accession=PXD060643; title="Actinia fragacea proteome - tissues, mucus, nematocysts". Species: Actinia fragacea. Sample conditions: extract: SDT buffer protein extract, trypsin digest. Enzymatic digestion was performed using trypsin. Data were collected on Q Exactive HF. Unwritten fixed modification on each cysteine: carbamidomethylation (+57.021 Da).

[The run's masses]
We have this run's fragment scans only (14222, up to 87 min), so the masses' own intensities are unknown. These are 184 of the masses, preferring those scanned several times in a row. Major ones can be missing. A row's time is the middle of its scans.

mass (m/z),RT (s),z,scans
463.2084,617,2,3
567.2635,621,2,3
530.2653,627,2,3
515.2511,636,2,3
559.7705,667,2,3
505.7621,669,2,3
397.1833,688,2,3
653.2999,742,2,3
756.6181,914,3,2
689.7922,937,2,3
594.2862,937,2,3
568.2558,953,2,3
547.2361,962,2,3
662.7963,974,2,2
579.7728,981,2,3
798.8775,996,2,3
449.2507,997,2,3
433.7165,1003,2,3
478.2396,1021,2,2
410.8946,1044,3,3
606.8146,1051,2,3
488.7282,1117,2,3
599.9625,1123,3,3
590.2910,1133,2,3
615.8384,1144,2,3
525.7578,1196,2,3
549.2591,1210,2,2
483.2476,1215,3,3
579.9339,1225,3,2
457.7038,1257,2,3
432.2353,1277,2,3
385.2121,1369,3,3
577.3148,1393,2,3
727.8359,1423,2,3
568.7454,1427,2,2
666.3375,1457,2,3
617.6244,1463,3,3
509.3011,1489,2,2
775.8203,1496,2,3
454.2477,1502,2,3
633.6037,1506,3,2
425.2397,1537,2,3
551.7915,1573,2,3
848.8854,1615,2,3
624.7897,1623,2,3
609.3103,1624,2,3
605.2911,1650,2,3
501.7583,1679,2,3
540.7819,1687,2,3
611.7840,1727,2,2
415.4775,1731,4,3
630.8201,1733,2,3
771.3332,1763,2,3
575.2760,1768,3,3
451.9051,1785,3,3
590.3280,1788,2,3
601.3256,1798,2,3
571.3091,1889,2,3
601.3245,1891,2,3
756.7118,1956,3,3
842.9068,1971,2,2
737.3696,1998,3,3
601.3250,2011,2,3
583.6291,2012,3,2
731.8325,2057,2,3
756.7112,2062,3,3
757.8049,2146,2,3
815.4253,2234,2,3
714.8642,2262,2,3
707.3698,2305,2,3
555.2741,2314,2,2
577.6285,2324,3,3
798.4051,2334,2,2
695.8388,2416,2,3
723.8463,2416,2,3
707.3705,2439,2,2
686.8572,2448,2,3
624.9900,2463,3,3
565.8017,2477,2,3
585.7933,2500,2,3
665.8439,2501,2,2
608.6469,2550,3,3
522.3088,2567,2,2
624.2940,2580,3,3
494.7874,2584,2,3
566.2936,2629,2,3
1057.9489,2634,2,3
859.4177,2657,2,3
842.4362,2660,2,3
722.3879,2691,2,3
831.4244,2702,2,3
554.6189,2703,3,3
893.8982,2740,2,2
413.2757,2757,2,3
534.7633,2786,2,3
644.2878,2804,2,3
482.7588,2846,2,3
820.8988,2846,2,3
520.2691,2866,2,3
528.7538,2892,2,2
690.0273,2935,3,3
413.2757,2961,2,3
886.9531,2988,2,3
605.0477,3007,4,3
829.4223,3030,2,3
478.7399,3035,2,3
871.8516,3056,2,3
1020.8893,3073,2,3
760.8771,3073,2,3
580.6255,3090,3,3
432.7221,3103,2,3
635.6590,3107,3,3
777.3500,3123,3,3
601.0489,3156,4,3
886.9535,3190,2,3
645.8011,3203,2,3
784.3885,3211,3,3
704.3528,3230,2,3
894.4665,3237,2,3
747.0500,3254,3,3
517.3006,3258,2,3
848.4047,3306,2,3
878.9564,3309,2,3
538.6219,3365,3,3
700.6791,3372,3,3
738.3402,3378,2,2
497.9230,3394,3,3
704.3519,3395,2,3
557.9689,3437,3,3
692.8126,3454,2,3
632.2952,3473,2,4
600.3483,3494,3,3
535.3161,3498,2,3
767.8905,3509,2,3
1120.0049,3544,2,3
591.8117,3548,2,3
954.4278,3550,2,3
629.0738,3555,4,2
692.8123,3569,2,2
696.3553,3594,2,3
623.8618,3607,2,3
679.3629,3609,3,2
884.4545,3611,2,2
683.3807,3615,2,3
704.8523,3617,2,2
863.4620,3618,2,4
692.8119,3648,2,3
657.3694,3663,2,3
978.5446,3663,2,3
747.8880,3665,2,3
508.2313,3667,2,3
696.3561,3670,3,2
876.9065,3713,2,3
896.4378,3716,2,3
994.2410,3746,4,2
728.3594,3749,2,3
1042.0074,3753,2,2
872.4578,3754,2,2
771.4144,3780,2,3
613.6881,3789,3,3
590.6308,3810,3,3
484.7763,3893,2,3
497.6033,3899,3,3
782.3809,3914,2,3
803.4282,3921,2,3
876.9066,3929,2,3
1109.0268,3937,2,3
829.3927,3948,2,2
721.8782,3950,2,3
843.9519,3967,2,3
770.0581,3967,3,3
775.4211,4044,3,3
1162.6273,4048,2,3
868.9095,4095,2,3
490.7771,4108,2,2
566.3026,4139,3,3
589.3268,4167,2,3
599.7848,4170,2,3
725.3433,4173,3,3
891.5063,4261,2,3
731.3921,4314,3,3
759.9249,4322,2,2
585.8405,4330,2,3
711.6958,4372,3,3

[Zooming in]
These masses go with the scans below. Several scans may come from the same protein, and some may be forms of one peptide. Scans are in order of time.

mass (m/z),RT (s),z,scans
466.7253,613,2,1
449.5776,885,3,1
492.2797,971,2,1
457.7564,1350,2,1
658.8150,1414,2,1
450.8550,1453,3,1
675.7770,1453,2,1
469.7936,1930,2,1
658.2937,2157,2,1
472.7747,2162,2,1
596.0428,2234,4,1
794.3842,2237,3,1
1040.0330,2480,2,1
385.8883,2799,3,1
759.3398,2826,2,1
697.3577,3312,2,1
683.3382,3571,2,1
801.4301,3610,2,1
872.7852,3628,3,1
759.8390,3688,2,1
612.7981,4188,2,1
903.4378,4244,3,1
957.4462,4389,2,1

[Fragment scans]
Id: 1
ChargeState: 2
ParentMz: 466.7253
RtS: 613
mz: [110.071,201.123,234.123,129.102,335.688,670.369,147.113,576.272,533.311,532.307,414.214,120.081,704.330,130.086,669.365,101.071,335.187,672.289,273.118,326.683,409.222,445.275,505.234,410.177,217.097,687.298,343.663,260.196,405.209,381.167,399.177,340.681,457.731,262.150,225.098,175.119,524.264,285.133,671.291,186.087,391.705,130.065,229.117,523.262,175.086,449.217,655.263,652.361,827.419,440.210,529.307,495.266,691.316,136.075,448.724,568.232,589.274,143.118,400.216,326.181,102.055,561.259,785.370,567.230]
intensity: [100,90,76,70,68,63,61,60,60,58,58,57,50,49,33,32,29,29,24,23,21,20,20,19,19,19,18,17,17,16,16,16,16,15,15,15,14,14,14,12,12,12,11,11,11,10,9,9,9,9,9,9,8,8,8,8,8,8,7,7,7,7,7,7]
Interpretation: DLQANESR (99%)
Ions assigned: a2 = 201.123 | y5 = 576.272 | y6 = 704.330 | imm Q = 101.071 | y4 = 505.234 | y6-NH3 = 687.298 | y6-H2O^2 = 343.663 | y2 = 262.150 | y1 = 175.119 | b6 = 671.291 | b2 = 229.117 | imm E = 102.055

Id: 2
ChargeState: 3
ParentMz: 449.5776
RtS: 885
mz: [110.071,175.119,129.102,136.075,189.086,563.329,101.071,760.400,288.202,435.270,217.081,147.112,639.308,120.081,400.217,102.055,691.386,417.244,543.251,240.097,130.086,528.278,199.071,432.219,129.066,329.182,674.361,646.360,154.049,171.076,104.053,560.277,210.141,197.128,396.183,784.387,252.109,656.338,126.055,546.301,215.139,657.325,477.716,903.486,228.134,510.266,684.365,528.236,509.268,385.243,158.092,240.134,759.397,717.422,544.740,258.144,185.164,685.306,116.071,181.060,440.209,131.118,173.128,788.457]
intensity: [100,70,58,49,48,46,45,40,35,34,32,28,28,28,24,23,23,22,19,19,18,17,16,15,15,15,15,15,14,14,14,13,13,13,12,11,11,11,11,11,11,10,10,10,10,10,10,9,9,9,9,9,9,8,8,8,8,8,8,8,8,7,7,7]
Interpretation: KEAAQQQQFIR (99%)
Ions assigned: y1 = 175.119 | y4 = 563.329 | imm Q = 101.071 | y2 = 288.202 | y3 = 435.270 | b6-NH3 = 639.308 | imm F = 120.081 | b4 = 400.217 | imm E = 102.055 | y5 = 691.386 | b5 = 528.278 | b3 = 329.182 | y5-NH3 = 674.361 | b7 = 784.387 | b6 = 656.338 | y4-NH3 = 546.301 | b5-H2O = 510.266 | y1-NH3 = 158.092 | b2-H2O = 240.134 | b2 = 258.144

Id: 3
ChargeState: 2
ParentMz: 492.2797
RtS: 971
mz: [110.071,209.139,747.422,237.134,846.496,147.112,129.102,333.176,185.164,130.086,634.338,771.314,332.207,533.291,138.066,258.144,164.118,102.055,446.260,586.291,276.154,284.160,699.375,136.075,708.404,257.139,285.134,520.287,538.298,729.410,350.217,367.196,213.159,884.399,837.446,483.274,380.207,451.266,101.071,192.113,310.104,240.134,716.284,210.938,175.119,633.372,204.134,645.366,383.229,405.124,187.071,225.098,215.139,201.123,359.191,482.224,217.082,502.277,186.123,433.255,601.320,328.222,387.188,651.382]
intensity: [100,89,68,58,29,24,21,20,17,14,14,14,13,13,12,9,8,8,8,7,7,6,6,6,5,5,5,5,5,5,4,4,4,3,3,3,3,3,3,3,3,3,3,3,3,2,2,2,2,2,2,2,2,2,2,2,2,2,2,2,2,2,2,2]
Interpretation: HVLTSLGEK (98%)
Ions assigned: imm H = 110.071 | a2 = 209.139 | y7 = 747.422 | b2 = 237.134 | y8 = 846.496 | y1 = 147.112 | y1-H2O = 129.102 | y3 = 333.176 | int(VL-CO) = 185.164 | y1-NH3 = 130.086 | y6 = 634.338 | b3-H2O = 332.207 | y5 = 533.291 | y2-H2O = 258.144 | imm E = 102.055 | y4 = 446.260 | y2 = 276.154 | b7 = 708.404 | b5-H2O = 520.287 | b5 = 538.298 | y7-H2O = 729.410 | b3 = 350.217 | int(VL) = 213.159 | b8 = 837.446 | prec-H2O^2 = 483.274 | b4 = 451.266 | b6-H2O = 633.372 | int(GE) = 187.071 | int(LT) = 215.139 | int(SL) = 201.123 | int(TSLG) = 359.191 | b4-H2O = 433.255 | int(SLGE) = 387.188 | b6 = 651.382

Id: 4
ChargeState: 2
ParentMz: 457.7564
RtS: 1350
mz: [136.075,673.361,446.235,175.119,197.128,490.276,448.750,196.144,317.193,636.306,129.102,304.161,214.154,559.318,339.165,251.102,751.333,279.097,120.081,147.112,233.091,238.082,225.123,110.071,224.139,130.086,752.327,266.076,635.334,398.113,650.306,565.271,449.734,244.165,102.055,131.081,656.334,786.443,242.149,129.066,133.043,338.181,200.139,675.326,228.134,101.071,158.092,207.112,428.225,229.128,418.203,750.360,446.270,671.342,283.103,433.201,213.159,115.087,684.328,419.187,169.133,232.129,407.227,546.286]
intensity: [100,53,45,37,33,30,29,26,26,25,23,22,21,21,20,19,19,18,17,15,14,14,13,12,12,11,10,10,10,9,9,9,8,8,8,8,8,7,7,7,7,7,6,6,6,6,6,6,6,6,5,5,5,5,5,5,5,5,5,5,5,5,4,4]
Interpretation: QLNIEAAR (99%)
Ions assigned: y6 = 673.361 | y4 = 446.235 | y1 = 175.119 | prec-H2O^2 = 448.750 | y3 = 317.193 | a2 = 214.154 | y5 = 559.318 | b3-NH3 = 339.165 | b2-NH3 = 225.123 | b2-H2O = 224.139 | imm E = 102.055 | y6-NH3 = 656.334 | y7 = 786.443 | b2 = 242.149 | b3-H2O = 338.181 | a1 = 101.071 | y1-NH3 = 158.092 | y4-H2O = 428.225 | y2-NH3 = 229.128

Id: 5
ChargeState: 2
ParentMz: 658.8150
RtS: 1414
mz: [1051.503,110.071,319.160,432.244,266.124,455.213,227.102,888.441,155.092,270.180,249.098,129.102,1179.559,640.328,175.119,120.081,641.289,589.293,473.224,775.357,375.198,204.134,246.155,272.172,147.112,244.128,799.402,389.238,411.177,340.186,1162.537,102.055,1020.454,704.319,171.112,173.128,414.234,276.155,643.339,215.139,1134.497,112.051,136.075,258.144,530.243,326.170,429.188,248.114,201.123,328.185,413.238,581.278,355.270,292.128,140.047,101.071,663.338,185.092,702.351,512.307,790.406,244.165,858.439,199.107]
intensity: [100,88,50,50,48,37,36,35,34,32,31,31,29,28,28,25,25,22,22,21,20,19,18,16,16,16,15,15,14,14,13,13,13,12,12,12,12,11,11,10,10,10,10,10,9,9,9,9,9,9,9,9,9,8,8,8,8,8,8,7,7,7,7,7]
Interpretation: HQYLADVDEAR (99%)
Ions assigned: y9 = 1051.503 | imm H = 110.071 | b2 = 266.124 | y8 = 888.441 | b2-NH3 = 249.098 | y10 = 1179.559 | y1 = 175.119 | y5 = 589.293 | y7 = 775.357 | y3 = 375.198 | y2 = 246.155 | b3-H2O = 411.177 | y10-NH3 = 1162.537 | imm E = 102.055 | y6 = 704.319 | imm Y = 136.075 | b3 = 429.188 | b2-H2O = 248.114 | y10-H2O^2 = 581.278 | int(QY) = 292.128 | imm Q = 101.071

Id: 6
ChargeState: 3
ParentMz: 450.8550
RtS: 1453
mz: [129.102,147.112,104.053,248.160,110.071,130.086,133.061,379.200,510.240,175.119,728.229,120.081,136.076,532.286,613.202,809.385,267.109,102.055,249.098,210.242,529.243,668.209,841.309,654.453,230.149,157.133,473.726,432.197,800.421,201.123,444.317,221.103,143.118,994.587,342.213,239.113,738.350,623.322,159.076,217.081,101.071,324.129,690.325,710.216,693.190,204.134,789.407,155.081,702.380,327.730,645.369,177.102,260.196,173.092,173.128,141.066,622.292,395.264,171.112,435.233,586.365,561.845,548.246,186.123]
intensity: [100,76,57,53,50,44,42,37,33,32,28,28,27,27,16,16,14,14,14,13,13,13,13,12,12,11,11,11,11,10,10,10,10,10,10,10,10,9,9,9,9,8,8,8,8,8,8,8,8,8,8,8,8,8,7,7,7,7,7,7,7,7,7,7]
Interpretation: DCEHADIMMTK (99%)
Ions assigned: y1-H2O = 129.102 | y1 = 147.112 | imm M = 104.053 | y2 = 248.160 | imm H = 110.071 | y1-NH3 = 130.086 | y3 = 379.200 | y4 = 510.240 | b6 = 728.229 | b5 = 613.202 | y7 = 809.385 | int(EH) = 267.109 | imm E = 102.055 | int(EH-H2O) = 249.098 | y9-H2O^2 = 529.243 | b7 = 841.309 | y2-H2O = 230.149 | y8^2 = 473.726 | int(EH-CO) = 239.113 | y6 = 738.350 | y5 = 623.322 | int(HAD) = 324.129 | b6-H2O = 710.216

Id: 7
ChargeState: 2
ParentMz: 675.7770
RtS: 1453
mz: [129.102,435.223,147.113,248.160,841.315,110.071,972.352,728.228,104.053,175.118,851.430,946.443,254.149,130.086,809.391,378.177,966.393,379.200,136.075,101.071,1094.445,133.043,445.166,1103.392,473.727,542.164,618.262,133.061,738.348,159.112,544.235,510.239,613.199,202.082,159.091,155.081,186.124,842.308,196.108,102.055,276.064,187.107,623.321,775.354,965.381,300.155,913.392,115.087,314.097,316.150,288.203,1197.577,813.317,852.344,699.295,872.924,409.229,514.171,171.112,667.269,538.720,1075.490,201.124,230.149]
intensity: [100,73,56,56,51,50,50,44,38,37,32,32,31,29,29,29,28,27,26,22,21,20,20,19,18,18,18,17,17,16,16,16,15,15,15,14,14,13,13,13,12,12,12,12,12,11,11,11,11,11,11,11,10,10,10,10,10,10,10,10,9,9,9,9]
Same neutral mass as scan 6, in a different charge state and at about the same time. Shared peaks include scan 6's y1, y2, y3, y4, y5, y6, y7 and y8^2.
Interpretation: DCEHADIMMTK (99%)
Ions assigned: y1-H2O = 129.102 | y1 = 147.113 | y2 = 248.160 | b7 = 841.315 | imm H = 110.071 | b8 = 972.352 | b6 = 728.228 | imm M = 104.053 | y8 = 946.443 | y1-NH3 = 130.086 | y7 = 809.391 | y3 = 379.200 | imm C(cam) = 133.043 | b9 = 1103.392 | y8^2 = 473.727 | b4 = 542.164 | y10^2 = 618.262 | y6 = 738.348 | y4 = 510.239 | b5 = 613.199 | imm E = 102.055 | b2 = 276.064 | y5 = 623.321 | int(ADI) = 300.155 | a7 = 813.317 | a4 = 514.171 | prec-NH3^2 = 667.269 | y9 = 1075.490 | y2-H2O = 230.149

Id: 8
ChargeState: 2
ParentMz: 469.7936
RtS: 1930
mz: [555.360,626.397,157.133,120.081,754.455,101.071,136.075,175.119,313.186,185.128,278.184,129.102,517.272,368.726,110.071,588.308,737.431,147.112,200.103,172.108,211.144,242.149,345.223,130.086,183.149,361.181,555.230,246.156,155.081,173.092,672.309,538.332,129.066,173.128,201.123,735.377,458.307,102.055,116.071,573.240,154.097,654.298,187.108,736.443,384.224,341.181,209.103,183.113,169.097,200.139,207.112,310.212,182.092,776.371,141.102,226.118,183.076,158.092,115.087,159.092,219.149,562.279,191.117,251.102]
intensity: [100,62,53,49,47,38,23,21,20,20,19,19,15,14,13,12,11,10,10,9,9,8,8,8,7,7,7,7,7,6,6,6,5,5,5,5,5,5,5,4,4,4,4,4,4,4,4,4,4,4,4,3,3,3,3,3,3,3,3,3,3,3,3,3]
Interpretation: ALQAPLVAR (99%)
Ions assigned: y5 = 555.360 | y6 = 626.397 | a2 = 157.133 | y7 = 754.455 | imm Q = 101.071 | y1 = 175.119 | b3 = 313.186 | b2 = 185.128 | y5^2 = 278.184 | y7-NH3 = 737.431 | int(QA) = 200.103 | int(QA-CO) = 172.108 | int(PL) = 211.144 | int(LQ) = 242.149 | y3 = 345.223 | int(PL-CO) = 183.149 | y2 = 246.156 | y5-NH3 = 538.332 | y4 = 458.307 | b4 = 384.224 | int(AP) = 169.097 | int(PLV) = 310.212 | int(AP-CO) = 141.102 | y1-NH3 = 158.092

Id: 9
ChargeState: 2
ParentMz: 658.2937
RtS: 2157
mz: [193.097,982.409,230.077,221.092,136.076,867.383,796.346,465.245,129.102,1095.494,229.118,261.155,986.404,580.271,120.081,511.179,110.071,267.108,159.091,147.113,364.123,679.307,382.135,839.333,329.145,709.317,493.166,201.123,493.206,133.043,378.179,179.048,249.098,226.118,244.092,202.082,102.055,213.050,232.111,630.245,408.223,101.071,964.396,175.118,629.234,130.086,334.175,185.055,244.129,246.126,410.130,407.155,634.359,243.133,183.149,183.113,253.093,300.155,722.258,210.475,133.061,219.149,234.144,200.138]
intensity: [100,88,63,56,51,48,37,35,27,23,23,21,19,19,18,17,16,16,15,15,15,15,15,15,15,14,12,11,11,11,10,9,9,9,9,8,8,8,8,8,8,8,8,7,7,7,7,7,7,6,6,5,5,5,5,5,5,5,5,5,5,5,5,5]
Interpretation: GYIDASEDGFNK (99%)
Ions assigned: a2 = 193.097 | y9 = 982.409 | b2 = 221.092 | imm Y = 136.076 | y8 = 867.383 | y7 = 796.346 | y4 = 465.245 | y1-H2O = 129.102 | y10 = 1095.494 | int(ID) = 229.118 | y2 = 261.155 | y5 = 580.271 | imm F = 120.081 | y1 = 147.113 | y6 = 709.317 | int(ID-CO) = 201.123 | imm E = 102.055 | y3 = 408.223 | y9-H2O = 964.396 | y1-NH3 = 130.086 | b3 = 334.175 | y2-NH3 = 244.129 | int(IDA) = 300.155

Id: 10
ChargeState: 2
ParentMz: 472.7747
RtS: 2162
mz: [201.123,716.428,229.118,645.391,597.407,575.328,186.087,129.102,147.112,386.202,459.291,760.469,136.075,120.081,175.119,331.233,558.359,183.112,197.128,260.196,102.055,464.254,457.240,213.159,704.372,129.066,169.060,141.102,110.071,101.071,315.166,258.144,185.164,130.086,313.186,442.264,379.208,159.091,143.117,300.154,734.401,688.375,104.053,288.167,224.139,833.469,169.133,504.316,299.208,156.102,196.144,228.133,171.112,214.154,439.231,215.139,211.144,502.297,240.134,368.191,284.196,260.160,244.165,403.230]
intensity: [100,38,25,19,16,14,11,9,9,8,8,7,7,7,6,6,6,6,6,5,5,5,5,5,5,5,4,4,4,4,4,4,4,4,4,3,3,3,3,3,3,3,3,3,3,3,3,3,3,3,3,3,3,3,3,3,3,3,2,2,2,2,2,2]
Interpretation: DLASVQALK (99%)
Ions assigned: a2 = 201.123 | y7 = 716.428 | b2 = 229.118 | y6 = 645.391 | y1-H2O = 129.102 | y1 = 147.112 | int(ASVQ) = 386.202 | y4 = 459.291 | y3 = 331.233 | y5 = 558.359 | y2 = 260.196 | prec-NH3^2 = 464.254 | imm Q = 101.071 | int(SVQ) = 315.166 | int(ASV) = 258.144 | y1-NH3 = 130.086 | int(QAL) = 313.186 | y4-NH3 = 442.264 | b3 = 300.154 | int(VQ) = 228.133 | int(ASV-H2O) = 240.134

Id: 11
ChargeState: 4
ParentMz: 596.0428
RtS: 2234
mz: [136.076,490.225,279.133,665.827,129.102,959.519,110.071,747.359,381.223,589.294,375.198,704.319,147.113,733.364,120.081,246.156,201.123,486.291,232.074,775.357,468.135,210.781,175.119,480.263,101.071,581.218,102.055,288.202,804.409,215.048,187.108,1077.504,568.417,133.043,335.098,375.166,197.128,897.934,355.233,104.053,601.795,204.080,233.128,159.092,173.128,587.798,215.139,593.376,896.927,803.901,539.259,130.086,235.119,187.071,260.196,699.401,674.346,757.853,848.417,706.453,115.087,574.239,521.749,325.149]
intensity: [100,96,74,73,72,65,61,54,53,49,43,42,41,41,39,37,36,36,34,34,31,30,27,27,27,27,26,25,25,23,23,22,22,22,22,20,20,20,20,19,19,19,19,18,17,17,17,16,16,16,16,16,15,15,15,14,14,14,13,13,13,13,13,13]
Compared with scan 5, the neutral mass is about 1064.53 Da heavier. Shared peaks include scan 5's y1, y2, y3, y5, y6 and y7.
Interpretation: KGHLDDSLQAHQYLADVDEAR (99%)
Ions assigned: imm Y = 136.076 | y4 = 490.225 | b12^2 = 665.827 | imm H = 110.071 | b13^2 = 747.359 | y5 = 589.294 | y3 = 375.198 | y6 = 704.319 | y2 = 246.156 | y7 = 775.357 | y1 = 175.119 | imm Q = 101.071 | imm E = 102.055 | b14^2 isotope = 804.409 | b11^2 = 601.795 | b16^2 = 896.927 | b14^2 = 803.901 | b8-H2O = 848.417 | b6-NH3^2 = 325.149

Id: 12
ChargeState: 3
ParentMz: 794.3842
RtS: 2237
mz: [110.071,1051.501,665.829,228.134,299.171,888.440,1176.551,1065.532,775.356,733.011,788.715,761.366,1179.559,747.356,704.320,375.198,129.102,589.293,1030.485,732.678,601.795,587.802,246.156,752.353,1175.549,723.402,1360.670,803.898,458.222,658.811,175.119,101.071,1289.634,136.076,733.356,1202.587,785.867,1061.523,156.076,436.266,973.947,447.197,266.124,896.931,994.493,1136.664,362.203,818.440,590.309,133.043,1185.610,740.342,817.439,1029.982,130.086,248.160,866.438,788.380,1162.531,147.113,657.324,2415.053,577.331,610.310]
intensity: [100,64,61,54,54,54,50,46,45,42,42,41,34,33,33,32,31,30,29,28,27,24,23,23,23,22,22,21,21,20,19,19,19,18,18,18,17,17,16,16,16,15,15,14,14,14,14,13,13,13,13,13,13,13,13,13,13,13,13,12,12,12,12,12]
Same neutral mass as scan 11, at another charge and at about the same time. The peaks in common include that scan's b14^2, b16^2, y1, y2, y3, y5, y6 and y7.
Interpretation: KGHLDDSLQAHQYLADVDEAR (99%)
Ions assigned: imm H = 110.071 | y9 = 1051.501 | b12^2 = 665.829 | y8 = 888.440 | b10 = 1065.532 | y7 = 775.356 | y19^3 isotope = 733.011 | prec-NH3^3 = 788.715 | y10 = 1179.559 | b13^2 = 747.356 | y6 = 704.320 | y3 = 375.198 | y5 = 589.293 | y18^2 isotope = 1030.485 | y19^3 = 732.678 | b11^2 = 601.795 | y2 = 246.156 | b14^2 = 803.898 | y11^2 = 658.811 | y1 = 175.119 | imm Q = 101.071 | imm Y = 136.076 | b11 = 1202.587 | b4 = 436.266 | int(HQ) = 266.124 | b16^2 = 896.931 | b9 = 994.493 | y18^2 = 1029.982 | b8 = 866.438 | prec-H2O^3 = 788.380 | y10-NH3 = 1162.531
Probable second peptide in the scan: INALDNEVQEVNTK, 2+, precursor 793.90. Ions: y1 = 147.113 | b2 = 228.134 | y2 = 248.160 | b3 = 299.171 | y3 = 362.203 | y5 = 590.309 | y7 = 817.439 | y10 = 1175.549

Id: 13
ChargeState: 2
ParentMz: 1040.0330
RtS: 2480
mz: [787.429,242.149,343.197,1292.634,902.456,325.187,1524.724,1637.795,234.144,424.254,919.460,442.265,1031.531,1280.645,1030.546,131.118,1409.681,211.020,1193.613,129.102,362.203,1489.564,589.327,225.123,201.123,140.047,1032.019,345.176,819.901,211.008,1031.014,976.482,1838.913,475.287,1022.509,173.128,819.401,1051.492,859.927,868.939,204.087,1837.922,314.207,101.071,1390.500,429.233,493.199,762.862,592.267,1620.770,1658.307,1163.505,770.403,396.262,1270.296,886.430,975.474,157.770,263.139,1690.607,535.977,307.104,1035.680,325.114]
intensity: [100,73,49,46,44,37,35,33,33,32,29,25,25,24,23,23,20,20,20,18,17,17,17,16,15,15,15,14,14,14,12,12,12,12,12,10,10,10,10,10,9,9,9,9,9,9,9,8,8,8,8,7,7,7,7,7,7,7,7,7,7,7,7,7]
Interpretation: LQTVLDESYKDPTNLQSK (99%)
Ions assigned: y7 = 787.429 | b2 = 242.149 | b3 = 343.197 | b11 = 1292.634 | y8 = 902.456 | b3-H2O = 325.187 | y13 = 1524.724 | y14 = 1637.795 | y2 = 234.144 | b4-H2O = 424.254 | y16^2 = 919.460 | b4 = 442.265 | y11 = 1280.645 | y9 = 1030.546 | y12 = 1409.681 | y10 = 1193.613 | y1-H2O = 129.102 | y3 = 362.203 | y5 = 589.327 | b2-NH3 = 225.123 | int(TV) = 201.123 | y3-NH3 = 345.176 | y14^2 isotope = 819.901 | y16 isotope = 1838.913 | y4 = 475.287 | int(TV-CO) = 173.128 | y14^2 = 819.401 | y15-H2O^2 = 859.927 | y15^2 = 868.939 | y16 = 1837.922 | int(TVL) = 314.207 | imm Q = 101.071 | int(TVLD) = 429.233 | y13^2 = 762.862 | y14-NH3 = 1620.770 | y7-NH3 = 770.403

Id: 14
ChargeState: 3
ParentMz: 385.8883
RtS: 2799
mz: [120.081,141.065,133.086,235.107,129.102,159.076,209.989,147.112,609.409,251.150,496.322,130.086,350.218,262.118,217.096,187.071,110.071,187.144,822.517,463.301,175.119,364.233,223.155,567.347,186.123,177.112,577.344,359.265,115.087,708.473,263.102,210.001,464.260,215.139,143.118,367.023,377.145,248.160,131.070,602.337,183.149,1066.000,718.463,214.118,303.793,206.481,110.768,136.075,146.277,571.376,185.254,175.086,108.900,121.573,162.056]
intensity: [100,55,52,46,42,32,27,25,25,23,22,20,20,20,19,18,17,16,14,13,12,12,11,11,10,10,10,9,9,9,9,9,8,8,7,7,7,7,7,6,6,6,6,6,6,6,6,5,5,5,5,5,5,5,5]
Interpretation: ADFNVLHIVK (99%)
Ions assigned: imm F = 120.081 | y1-H2O = 129.102 | a2 = 159.076 | y1 = 147.112 | y5 = 609.409 | y4 = 496.322 | y1-NH3 = 130.086 | int(VLH) = 350.218 | b2 = 187.071 | imm H = 110.071 | y7 = 822.517 | int(VLHI) = 463.301 | int(LHI) = 364.233 | y3 = 359.265 | y6 = 708.473 | int(NVLH) = 464.260 | int(DFN) = 377.145

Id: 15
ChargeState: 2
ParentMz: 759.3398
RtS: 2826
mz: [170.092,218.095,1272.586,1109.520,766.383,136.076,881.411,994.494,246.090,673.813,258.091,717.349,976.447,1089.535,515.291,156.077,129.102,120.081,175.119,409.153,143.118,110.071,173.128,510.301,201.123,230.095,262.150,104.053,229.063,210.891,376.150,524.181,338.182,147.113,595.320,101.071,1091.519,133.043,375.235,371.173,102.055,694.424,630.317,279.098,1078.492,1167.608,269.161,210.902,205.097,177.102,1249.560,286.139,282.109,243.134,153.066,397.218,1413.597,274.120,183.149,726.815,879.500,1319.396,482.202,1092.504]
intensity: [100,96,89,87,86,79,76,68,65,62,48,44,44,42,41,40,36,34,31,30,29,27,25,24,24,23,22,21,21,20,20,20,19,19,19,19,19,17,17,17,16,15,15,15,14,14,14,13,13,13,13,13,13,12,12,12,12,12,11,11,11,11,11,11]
Interpretation: NMYDLDGNGYISR (99%)
Ions assigned: a2 = 218.095 | y11 = 1272.586 | y10 = 1109.520 | y7 = 766.383 | imm Y = 136.076 | y8 = 881.411 | y9 = 994.494 | b2 = 246.090 | y1 = 175.119 | b3 = 409.153 | int(IS-CO) = 173.128 | int(IS) = 201.123 | y2 = 262.150 | imm M = 104.053 | b2-NH3 = 229.063 | b4 = 524.181 | y5 = 595.320 | y10-H2O = 1091.519 | y3 = 375.235 | int(YD) = 279.098 | int(LDG) = 286.139 | y10-NH3 = 1092.504

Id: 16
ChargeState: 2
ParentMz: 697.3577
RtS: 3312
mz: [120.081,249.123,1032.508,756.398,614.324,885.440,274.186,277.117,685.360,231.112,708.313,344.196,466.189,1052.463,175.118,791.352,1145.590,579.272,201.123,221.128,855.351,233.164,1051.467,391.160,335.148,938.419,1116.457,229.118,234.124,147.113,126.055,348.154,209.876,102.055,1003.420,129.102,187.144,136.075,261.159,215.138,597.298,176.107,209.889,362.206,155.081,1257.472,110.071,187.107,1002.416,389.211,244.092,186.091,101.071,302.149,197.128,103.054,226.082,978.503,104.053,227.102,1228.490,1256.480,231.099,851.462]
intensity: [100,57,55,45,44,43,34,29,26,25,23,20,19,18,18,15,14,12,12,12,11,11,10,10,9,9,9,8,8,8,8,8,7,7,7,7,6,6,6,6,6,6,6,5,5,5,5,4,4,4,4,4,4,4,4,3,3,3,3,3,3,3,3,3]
Interpretation: FTIFEAAPQDVR (99%)
Ions assigned: imm F = 120.081 | b2 = 249.123 | y9 = 1032.508 | y7 = 756.398 | y5 = 614.324 | y8 = 885.440 | y2 = 274.186 | int(FE) = 277.117 | y6 = 685.360 | b2-H2O = 231.112 | b3-H2O = 344.196 | y1 = 175.118 | y10 = 1145.590 | a2 = 221.128 | int(IF-CO) = 233.164 | int(FEA) = 348.154 | imm E = 102.055 | int(TI-CO) = 187.144 | int(IF) = 261.159 | int(TI) = 215.138 | y5-NH3 = 597.298 | b3 = 362.206 | y3 = 389.211 | int(QD) = 244.092 | imm Q = 101.071 | int(TI-H2O) = 197.128

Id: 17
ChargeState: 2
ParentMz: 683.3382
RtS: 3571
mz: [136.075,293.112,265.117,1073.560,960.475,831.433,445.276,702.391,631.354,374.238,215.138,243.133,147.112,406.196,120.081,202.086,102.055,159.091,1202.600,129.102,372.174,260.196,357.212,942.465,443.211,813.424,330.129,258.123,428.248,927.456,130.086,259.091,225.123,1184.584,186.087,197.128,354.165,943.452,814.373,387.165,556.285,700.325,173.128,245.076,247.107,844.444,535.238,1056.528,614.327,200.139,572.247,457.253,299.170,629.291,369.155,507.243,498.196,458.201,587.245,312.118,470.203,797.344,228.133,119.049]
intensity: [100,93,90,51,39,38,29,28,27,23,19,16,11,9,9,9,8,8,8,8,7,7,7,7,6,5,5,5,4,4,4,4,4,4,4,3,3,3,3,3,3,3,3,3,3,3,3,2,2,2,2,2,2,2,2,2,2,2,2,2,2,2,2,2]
Interpretation: YELEEAWANLK (99%)
Ions assigned: imm Y = 136.075 | b2 = 293.112 | a2 = 265.117 | y9 = 1073.560 | y8 = 960.475 | y7 = 831.433 | y4 = 445.276 | y6 = 702.391 | y5 = 631.354 | y3 = 374.238 | int(EL-CO) = 215.138 | int(EL) = 243.133 | y1 = 147.112 | b3 = 406.196 | imm E = 102.055 | imm W = 159.091 | y10 = 1202.600 | y1-H2O = 129.102 | int(ELE) = 372.174 | y2 = 260.196 | y3-NH3 = 357.212 | y8-H2O = 942.465 | int(LEEA) = 443.211 | y7-H2O = 813.424 | int(EEA) = 330.129 | int(AW) = 258.123 | y4-NH3 = 428.248 | y1-NH3 = 130.086 | int(EE) = 259.091 | int(EL-H2O) = 225.123 | y10-H2O = 1184.584 | int(AN) = 186.087 | int(ELE-H2O) = 354.165 | y8-NH3 = 943.452 | int(EAW) = 387.165 | b4 = 535.238 | y9-NH3 = 1056.528 | y5-NH3 = 614.327 | int(NL-CO) = 200.139 | int(ANL) = 299.170 | int(EAW-H2O) = 369.155 | a4 = 507.243 | int(EAWA) = 458.201 | int(EEA-H2O) = 312.118 | int(NL) = 228.133

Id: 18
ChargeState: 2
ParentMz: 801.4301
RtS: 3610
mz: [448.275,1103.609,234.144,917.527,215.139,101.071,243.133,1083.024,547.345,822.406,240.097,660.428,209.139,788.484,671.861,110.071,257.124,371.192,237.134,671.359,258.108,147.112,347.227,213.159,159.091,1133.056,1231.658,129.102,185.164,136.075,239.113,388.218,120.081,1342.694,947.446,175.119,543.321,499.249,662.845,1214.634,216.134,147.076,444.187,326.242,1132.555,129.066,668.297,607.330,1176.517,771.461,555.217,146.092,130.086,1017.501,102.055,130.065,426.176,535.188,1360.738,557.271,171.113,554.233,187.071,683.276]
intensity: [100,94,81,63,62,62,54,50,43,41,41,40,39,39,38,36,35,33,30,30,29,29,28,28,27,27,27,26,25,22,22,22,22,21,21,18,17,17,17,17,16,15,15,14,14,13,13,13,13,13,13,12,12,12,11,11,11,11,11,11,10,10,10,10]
Interpretation: LEQQWEQLVTISK (99%)
Ions assigned: y4 = 448.275 | y9 = 1103.609 | y2 = 234.144 | y8 = 917.527 | a2 = 215.139 | imm Q = 101.071 | b2 = 243.133 | y5 = 547.345 | int(EQ-H2O) = 240.097 | y6 = 660.428 | y7 = 788.484 | y11-H2O^2 isotope = 671.861 | int(QQ) = 257.124 | b3 = 371.192 | y11-H2O^2 = 671.359 | int(EQ) = 258.108 | y1 = 147.112 | y3 = 347.227 | int(LV) = 213.159 | imm W = 159.091 | y10 = 1231.658 | y1-H2O = 129.102 | int(LV-CO) = 185.164 | y11-NH3 = 1342.694 | b4 = 499.249 | y10-NH3 = 1214.634 | y2-H2O = 216.134 | int(QWE) = 444.187 | b5-NH3 = 668.297 | y10-H2O^2 = 607.330 | y7-NH3 = 771.461 | y1-NH3 = 130.086 | imm E = 102.055 | int(QWE-H2O) = 426.176 | int(WEQL) = 557.271

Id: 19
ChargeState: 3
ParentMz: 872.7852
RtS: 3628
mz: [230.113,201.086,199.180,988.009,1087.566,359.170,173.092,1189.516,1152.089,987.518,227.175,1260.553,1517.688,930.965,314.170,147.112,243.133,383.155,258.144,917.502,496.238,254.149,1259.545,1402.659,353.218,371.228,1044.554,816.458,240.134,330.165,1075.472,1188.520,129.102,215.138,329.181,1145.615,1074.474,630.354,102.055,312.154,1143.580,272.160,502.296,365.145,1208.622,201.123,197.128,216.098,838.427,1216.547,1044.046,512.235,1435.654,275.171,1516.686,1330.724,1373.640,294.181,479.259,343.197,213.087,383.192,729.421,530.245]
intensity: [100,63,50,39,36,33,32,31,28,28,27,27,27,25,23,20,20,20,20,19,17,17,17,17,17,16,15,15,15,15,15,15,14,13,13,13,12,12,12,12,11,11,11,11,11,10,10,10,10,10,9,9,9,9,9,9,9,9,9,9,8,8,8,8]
Interpretation: AEIESLLNAEDTGKDLTSVQNLQK (99%)
Ions assigned: b2 = 201.086 | y20^2 = 1087.566 | a2 = 173.092 | y21^2 = 1152.089 | y18^2 = 987.518 | y17^2 = 930.965 | b3 = 314.170 | y1 = 147.112 | y2-NH3 = 258.144 | y8 = 917.502 | y3-NH3 = 371.228 | y19^2 isotope = 1044.554 | y7 = 816.458 | int(IES) = 330.165 | y1-H2O = 129.102 | y10 = 1145.615 | y5 = 630.354 | imm E = 102.055 | int(IES-H2O) = 312.154 | y21-NH3^2 = 1143.580 | y4 = 502.296 | y22^2 = 1208.622 | y15^2 = 838.427 | y19^2 = 1044.046 | b5-H2O = 512.235 | y2 = 275.171 | y12 = 1330.724 | y6 = 729.421 | b5 = 530.245

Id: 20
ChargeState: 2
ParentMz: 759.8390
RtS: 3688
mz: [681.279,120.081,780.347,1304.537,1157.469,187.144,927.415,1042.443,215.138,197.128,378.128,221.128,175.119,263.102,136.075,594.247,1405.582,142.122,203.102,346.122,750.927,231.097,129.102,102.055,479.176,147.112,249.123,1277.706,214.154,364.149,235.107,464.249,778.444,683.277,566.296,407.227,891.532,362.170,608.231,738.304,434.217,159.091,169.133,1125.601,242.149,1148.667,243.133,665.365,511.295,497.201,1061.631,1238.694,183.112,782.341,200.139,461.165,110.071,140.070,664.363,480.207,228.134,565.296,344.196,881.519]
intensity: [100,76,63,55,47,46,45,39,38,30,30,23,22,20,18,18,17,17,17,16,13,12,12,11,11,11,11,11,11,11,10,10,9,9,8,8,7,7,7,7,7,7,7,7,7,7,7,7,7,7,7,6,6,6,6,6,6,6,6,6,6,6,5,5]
Interpretation: ITFDDFVSCCVR (99%)
Ions assigned: y5 = 681.279 | imm F = 120.081 | y6 = 780.347 | y10 = 1304.537 | y9 = 1157.469 | a2 = 187.144 | y7 = 927.415 | y8 = 1042.443 | b2 = 215.138 | b2-H2O = 197.128 | int(FDD) = 378.128 | int(TF-CO) = 221.128 | y1 = 175.119 | int(FD) = 263.102 | y4 = 594.247 | y11 = 1405.582 | int(TFDD) = 479.176 | int(TF) = 249.123 | int(TFD) = 364.149 | int(FD-CO) = 235.107 | int(DFV) = 362.170 | y3 = 434.217 | b3-H2O = 344.196

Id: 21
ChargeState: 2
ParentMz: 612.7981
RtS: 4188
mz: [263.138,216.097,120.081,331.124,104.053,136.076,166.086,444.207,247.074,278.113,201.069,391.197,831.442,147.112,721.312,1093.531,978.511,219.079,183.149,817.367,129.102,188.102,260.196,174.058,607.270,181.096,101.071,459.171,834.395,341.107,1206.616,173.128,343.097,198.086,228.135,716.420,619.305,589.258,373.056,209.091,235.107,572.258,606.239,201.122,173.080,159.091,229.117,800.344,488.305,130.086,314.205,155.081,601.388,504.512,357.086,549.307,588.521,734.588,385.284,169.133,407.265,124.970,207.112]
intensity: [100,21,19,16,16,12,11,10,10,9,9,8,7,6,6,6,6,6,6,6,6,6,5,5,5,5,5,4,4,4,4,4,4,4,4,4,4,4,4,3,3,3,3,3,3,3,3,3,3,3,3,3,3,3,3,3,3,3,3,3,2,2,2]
Interpretation: MDFDDIDLLK (90%)
Ions assigned: imm F = 120.081 | imm M = 104.053 | b2 = 247.074 | y7 = 831.442 | y1 = 147.112 | y9 = 1093.531 | y8 = 978.511 | a2 = 219.079 | y1-H2O = 129.102 | y2 = 260.196 | int(DDID) = 459.171 | y6 = 716.420 | y4 = 488.305 | y1-NH3 = 130.086 | y5 = 601.388

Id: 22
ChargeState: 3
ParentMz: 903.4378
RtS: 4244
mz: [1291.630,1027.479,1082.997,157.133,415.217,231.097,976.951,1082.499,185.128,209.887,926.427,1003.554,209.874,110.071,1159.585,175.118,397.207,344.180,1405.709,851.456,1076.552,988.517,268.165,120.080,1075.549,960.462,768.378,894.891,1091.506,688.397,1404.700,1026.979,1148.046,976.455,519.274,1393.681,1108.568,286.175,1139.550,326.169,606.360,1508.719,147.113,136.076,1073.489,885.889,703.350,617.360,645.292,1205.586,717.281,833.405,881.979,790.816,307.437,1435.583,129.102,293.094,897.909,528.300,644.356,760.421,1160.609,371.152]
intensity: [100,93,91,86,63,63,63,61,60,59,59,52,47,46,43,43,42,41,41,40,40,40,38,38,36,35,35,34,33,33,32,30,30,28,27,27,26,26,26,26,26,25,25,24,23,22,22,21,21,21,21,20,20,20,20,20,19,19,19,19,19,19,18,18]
Interpretation: AITELQTTGEEMISESHYASELIR (99%)
Ions assigned: y11 = 1291.630 | y19-NH3^2 isotope = 1082.997 | a2 = 157.133 | b4 = 415.217 | int(TE) = 231.097 | y17^2 isotope = 976.951 | y19-NH3^2 = 1082.499 | b2 = 185.128 | imm H = 110.071 | y1 = 175.118 | b4-H2O = 397.207 | int(ITE) = 344.180 | y12 isotope = 1405.709 | y7 = 851.456 | y9 isotope = 1076.552 | y8 = 988.517 | b3-H2O = 268.165 | y9 = 1075.549 | y13^2 = 768.378 | y6 = 688.397 | y12 = 1404.700 | y18^2 = 1026.979 | y17^2 = 976.455 | b3 = 286.175 | int(ITE-H2O) = 326.169 | imm Y = 136.076 | y5 = 617.360 | b5 = 528.300

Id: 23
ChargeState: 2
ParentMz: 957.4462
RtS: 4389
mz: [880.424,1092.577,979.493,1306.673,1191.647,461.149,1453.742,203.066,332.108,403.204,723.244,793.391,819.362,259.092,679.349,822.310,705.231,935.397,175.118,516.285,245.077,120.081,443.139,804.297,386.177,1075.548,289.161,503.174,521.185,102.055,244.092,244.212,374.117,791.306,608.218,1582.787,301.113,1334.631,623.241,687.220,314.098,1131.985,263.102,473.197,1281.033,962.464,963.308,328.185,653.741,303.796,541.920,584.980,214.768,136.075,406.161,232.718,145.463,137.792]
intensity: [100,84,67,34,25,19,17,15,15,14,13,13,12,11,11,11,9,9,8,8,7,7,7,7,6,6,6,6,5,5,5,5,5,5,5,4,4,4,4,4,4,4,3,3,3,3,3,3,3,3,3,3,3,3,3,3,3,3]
Interpretation: SDEEFDVLVSNYINNR (99%)
Ions assigned: y7 = 880.424 | y9 = 1092.577 | y8 = 979.493 | y11 = 1306.673 | y10 = 1191.647 | b4 = 461.149 | y12 = 1453.742 | b2 = 203.066 | b3 = 332.108 | y3 = 403.204 | b6 = 723.244 | y6 = 793.391 | int(EE) = 259.092 | y5 = 679.349 | b7 = 822.310 | b6-H2O = 705.231 | b8 = 935.397 | y1 = 175.118 | y4 = 516.285 | int(DE) = 245.077 | imm F = 120.081 | b4-H2O = 443.139 | b7-H2O = 804.297 | y3-NH3 = 386.177 | y9-NH3 = 1075.548 | y2 = 289.161 | int(DEEF) = 521.185 | imm E = 102.055 | int(DEE) = 374.117 | b5 = 608.218 | y13 = 1582.787 | b3-H2O = 314.098 | int(FD) = 263.102 | y8-NH3 = 962.464 | int(DVL) = 328.185 | imm Y = 136.075 | int(EEF) = 406.161

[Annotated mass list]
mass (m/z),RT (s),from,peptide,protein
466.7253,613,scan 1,DLQANESR,"Spectrin alpha chain, non-erythrocytic 1-like (A0A6P8J9G7)"
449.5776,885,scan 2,KEAAQQQQFIR,"Spectrin alpha chain, non-erythrocytic 1-like (A0A6P8J9G7)"
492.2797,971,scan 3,HVLTSLGEK,Myosin-2 essential light chain-like (A0A6P8HQL0)
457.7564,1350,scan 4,QLNIEAAR,"Spectrin alpha chain, non-erythrocytic 1-like (A0A6P8J9G7)"
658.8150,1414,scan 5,HQYLADVDEAR,"Spectrin alpha chain, non-erythrocytic 1-like (A0A6P8J9G7)"
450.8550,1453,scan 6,DCEHADIMMTK,"Spectrin alpha chain, non-erythrocytic 1-like (A0A6P8J9G7)"
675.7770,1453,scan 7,DCEHADIMMTK,"Spectrin alpha chain, non-erythrocytic 1-like (A0A6P8J9G7)"
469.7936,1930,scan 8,ALQAPLVAR,"Spectrin alpha chain, non-erythrocytic 1-like (A0A6P8J9G7)"
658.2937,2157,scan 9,GYIDASEDGFNK,"Spectrin alpha chain, non-erythrocytic 1-like (A0A6P8J9G7)"
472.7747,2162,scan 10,DLASVQALK,"Spectrin alpha chain, non-erythrocytic 1-like (A0A6P8J9G7)"
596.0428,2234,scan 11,KGHLDDSLQAHQYLADVDEAR,"Spectrin alpha chain, non-erythrocytic 1-like (A0A6P8J9G7)"
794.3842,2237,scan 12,KGHLDDSLQAHQYLADVDEAR,"Spectrin alpha chain, non-erythrocytic 1-like (A0A6P8J9G7)"
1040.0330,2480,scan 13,LQTVLDESYKDPTNLQSK,"Spectrin alpha chain, non-erythrocytic 1-like (A0A6P8J9G7)"
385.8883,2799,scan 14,ADFNVLHIVK,Allene oxide synthase-lipoxygenase protein-like (A0A6P8J1I0)
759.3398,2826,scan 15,NMYDLDGNGYISR,Neurocalcin homolog isoform X1 (A0A6P8IWQ5)
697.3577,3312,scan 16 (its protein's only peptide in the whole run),FTIFEAAPQDVR,Serine/threonine-protein phosphatase (A0A6P8HBC2) (rests on one peptide)
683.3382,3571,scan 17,YELEEAWANLK,"Spectrin alpha chain, non-erythrocytic 1-like (A0A6P8J9G7)"
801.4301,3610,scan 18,LEQQWEQLVTISK,"Spectrin alpha chain, non-erythrocytic 1-like (A0A6P8J9G7)"
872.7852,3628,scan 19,AEIESLLNAEDTGKDLTSVQNLQK,"Spectrin alpha chain, non-erythrocytic 1-like (A0A6P8J9G7)"
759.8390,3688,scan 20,ITFDDFVSCCVR,Sorcin-like isoform X1 (A0A6P8IVC6)
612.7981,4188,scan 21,MDFDDIDLLK,Allene oxide synthase-lipoxygenase protein-like (A0A6P8J1I0)
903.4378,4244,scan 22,AITELQTTGEEMISESHYASELIR,"Spectrin alpha chain, non-erythrocytic 1-like (A0A6P8J9G7)"
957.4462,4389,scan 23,SDEEFDVLVSNYINNR,Myosin-2 essential light chain-like (A0A6P8HQL0)

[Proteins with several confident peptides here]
- Scans 1, 2, 4, 5, 6, 7, 8, 9, 10, 11, 12, 13, 17, 18, 19 and 22: 14 peptides of Spectrin alpha chain, non-erythrocytic 1-like (LOC116308157, A0A6P8J9G7, Actinia tenebrosa). These scans cover residues 101-124, 200-207, 411-422, 478-488, 678-688, 698-721, 771-779, 886-906, 1211-1219, 1238-1245, 1262-1272, 1517-1534 and 1582-1594 of its 2414 residues.
- Scans 3 and 23: 2 peptides of Myosin-2 essential light chain-like (LOC116291873, A0A6P8HQL0, Actinia tenebrosa). These scans cover residues 112-120 and 122-137 of its 152 residues.
- Scans 14 and 21: 2 peptides of Allene oxide synthase-lipoxygenase protein-like (LOC116307613, A0A6P8J1I0, Actinia tenebrosa). These scans cover residues 394-403 and 480-489 of its 710 residues.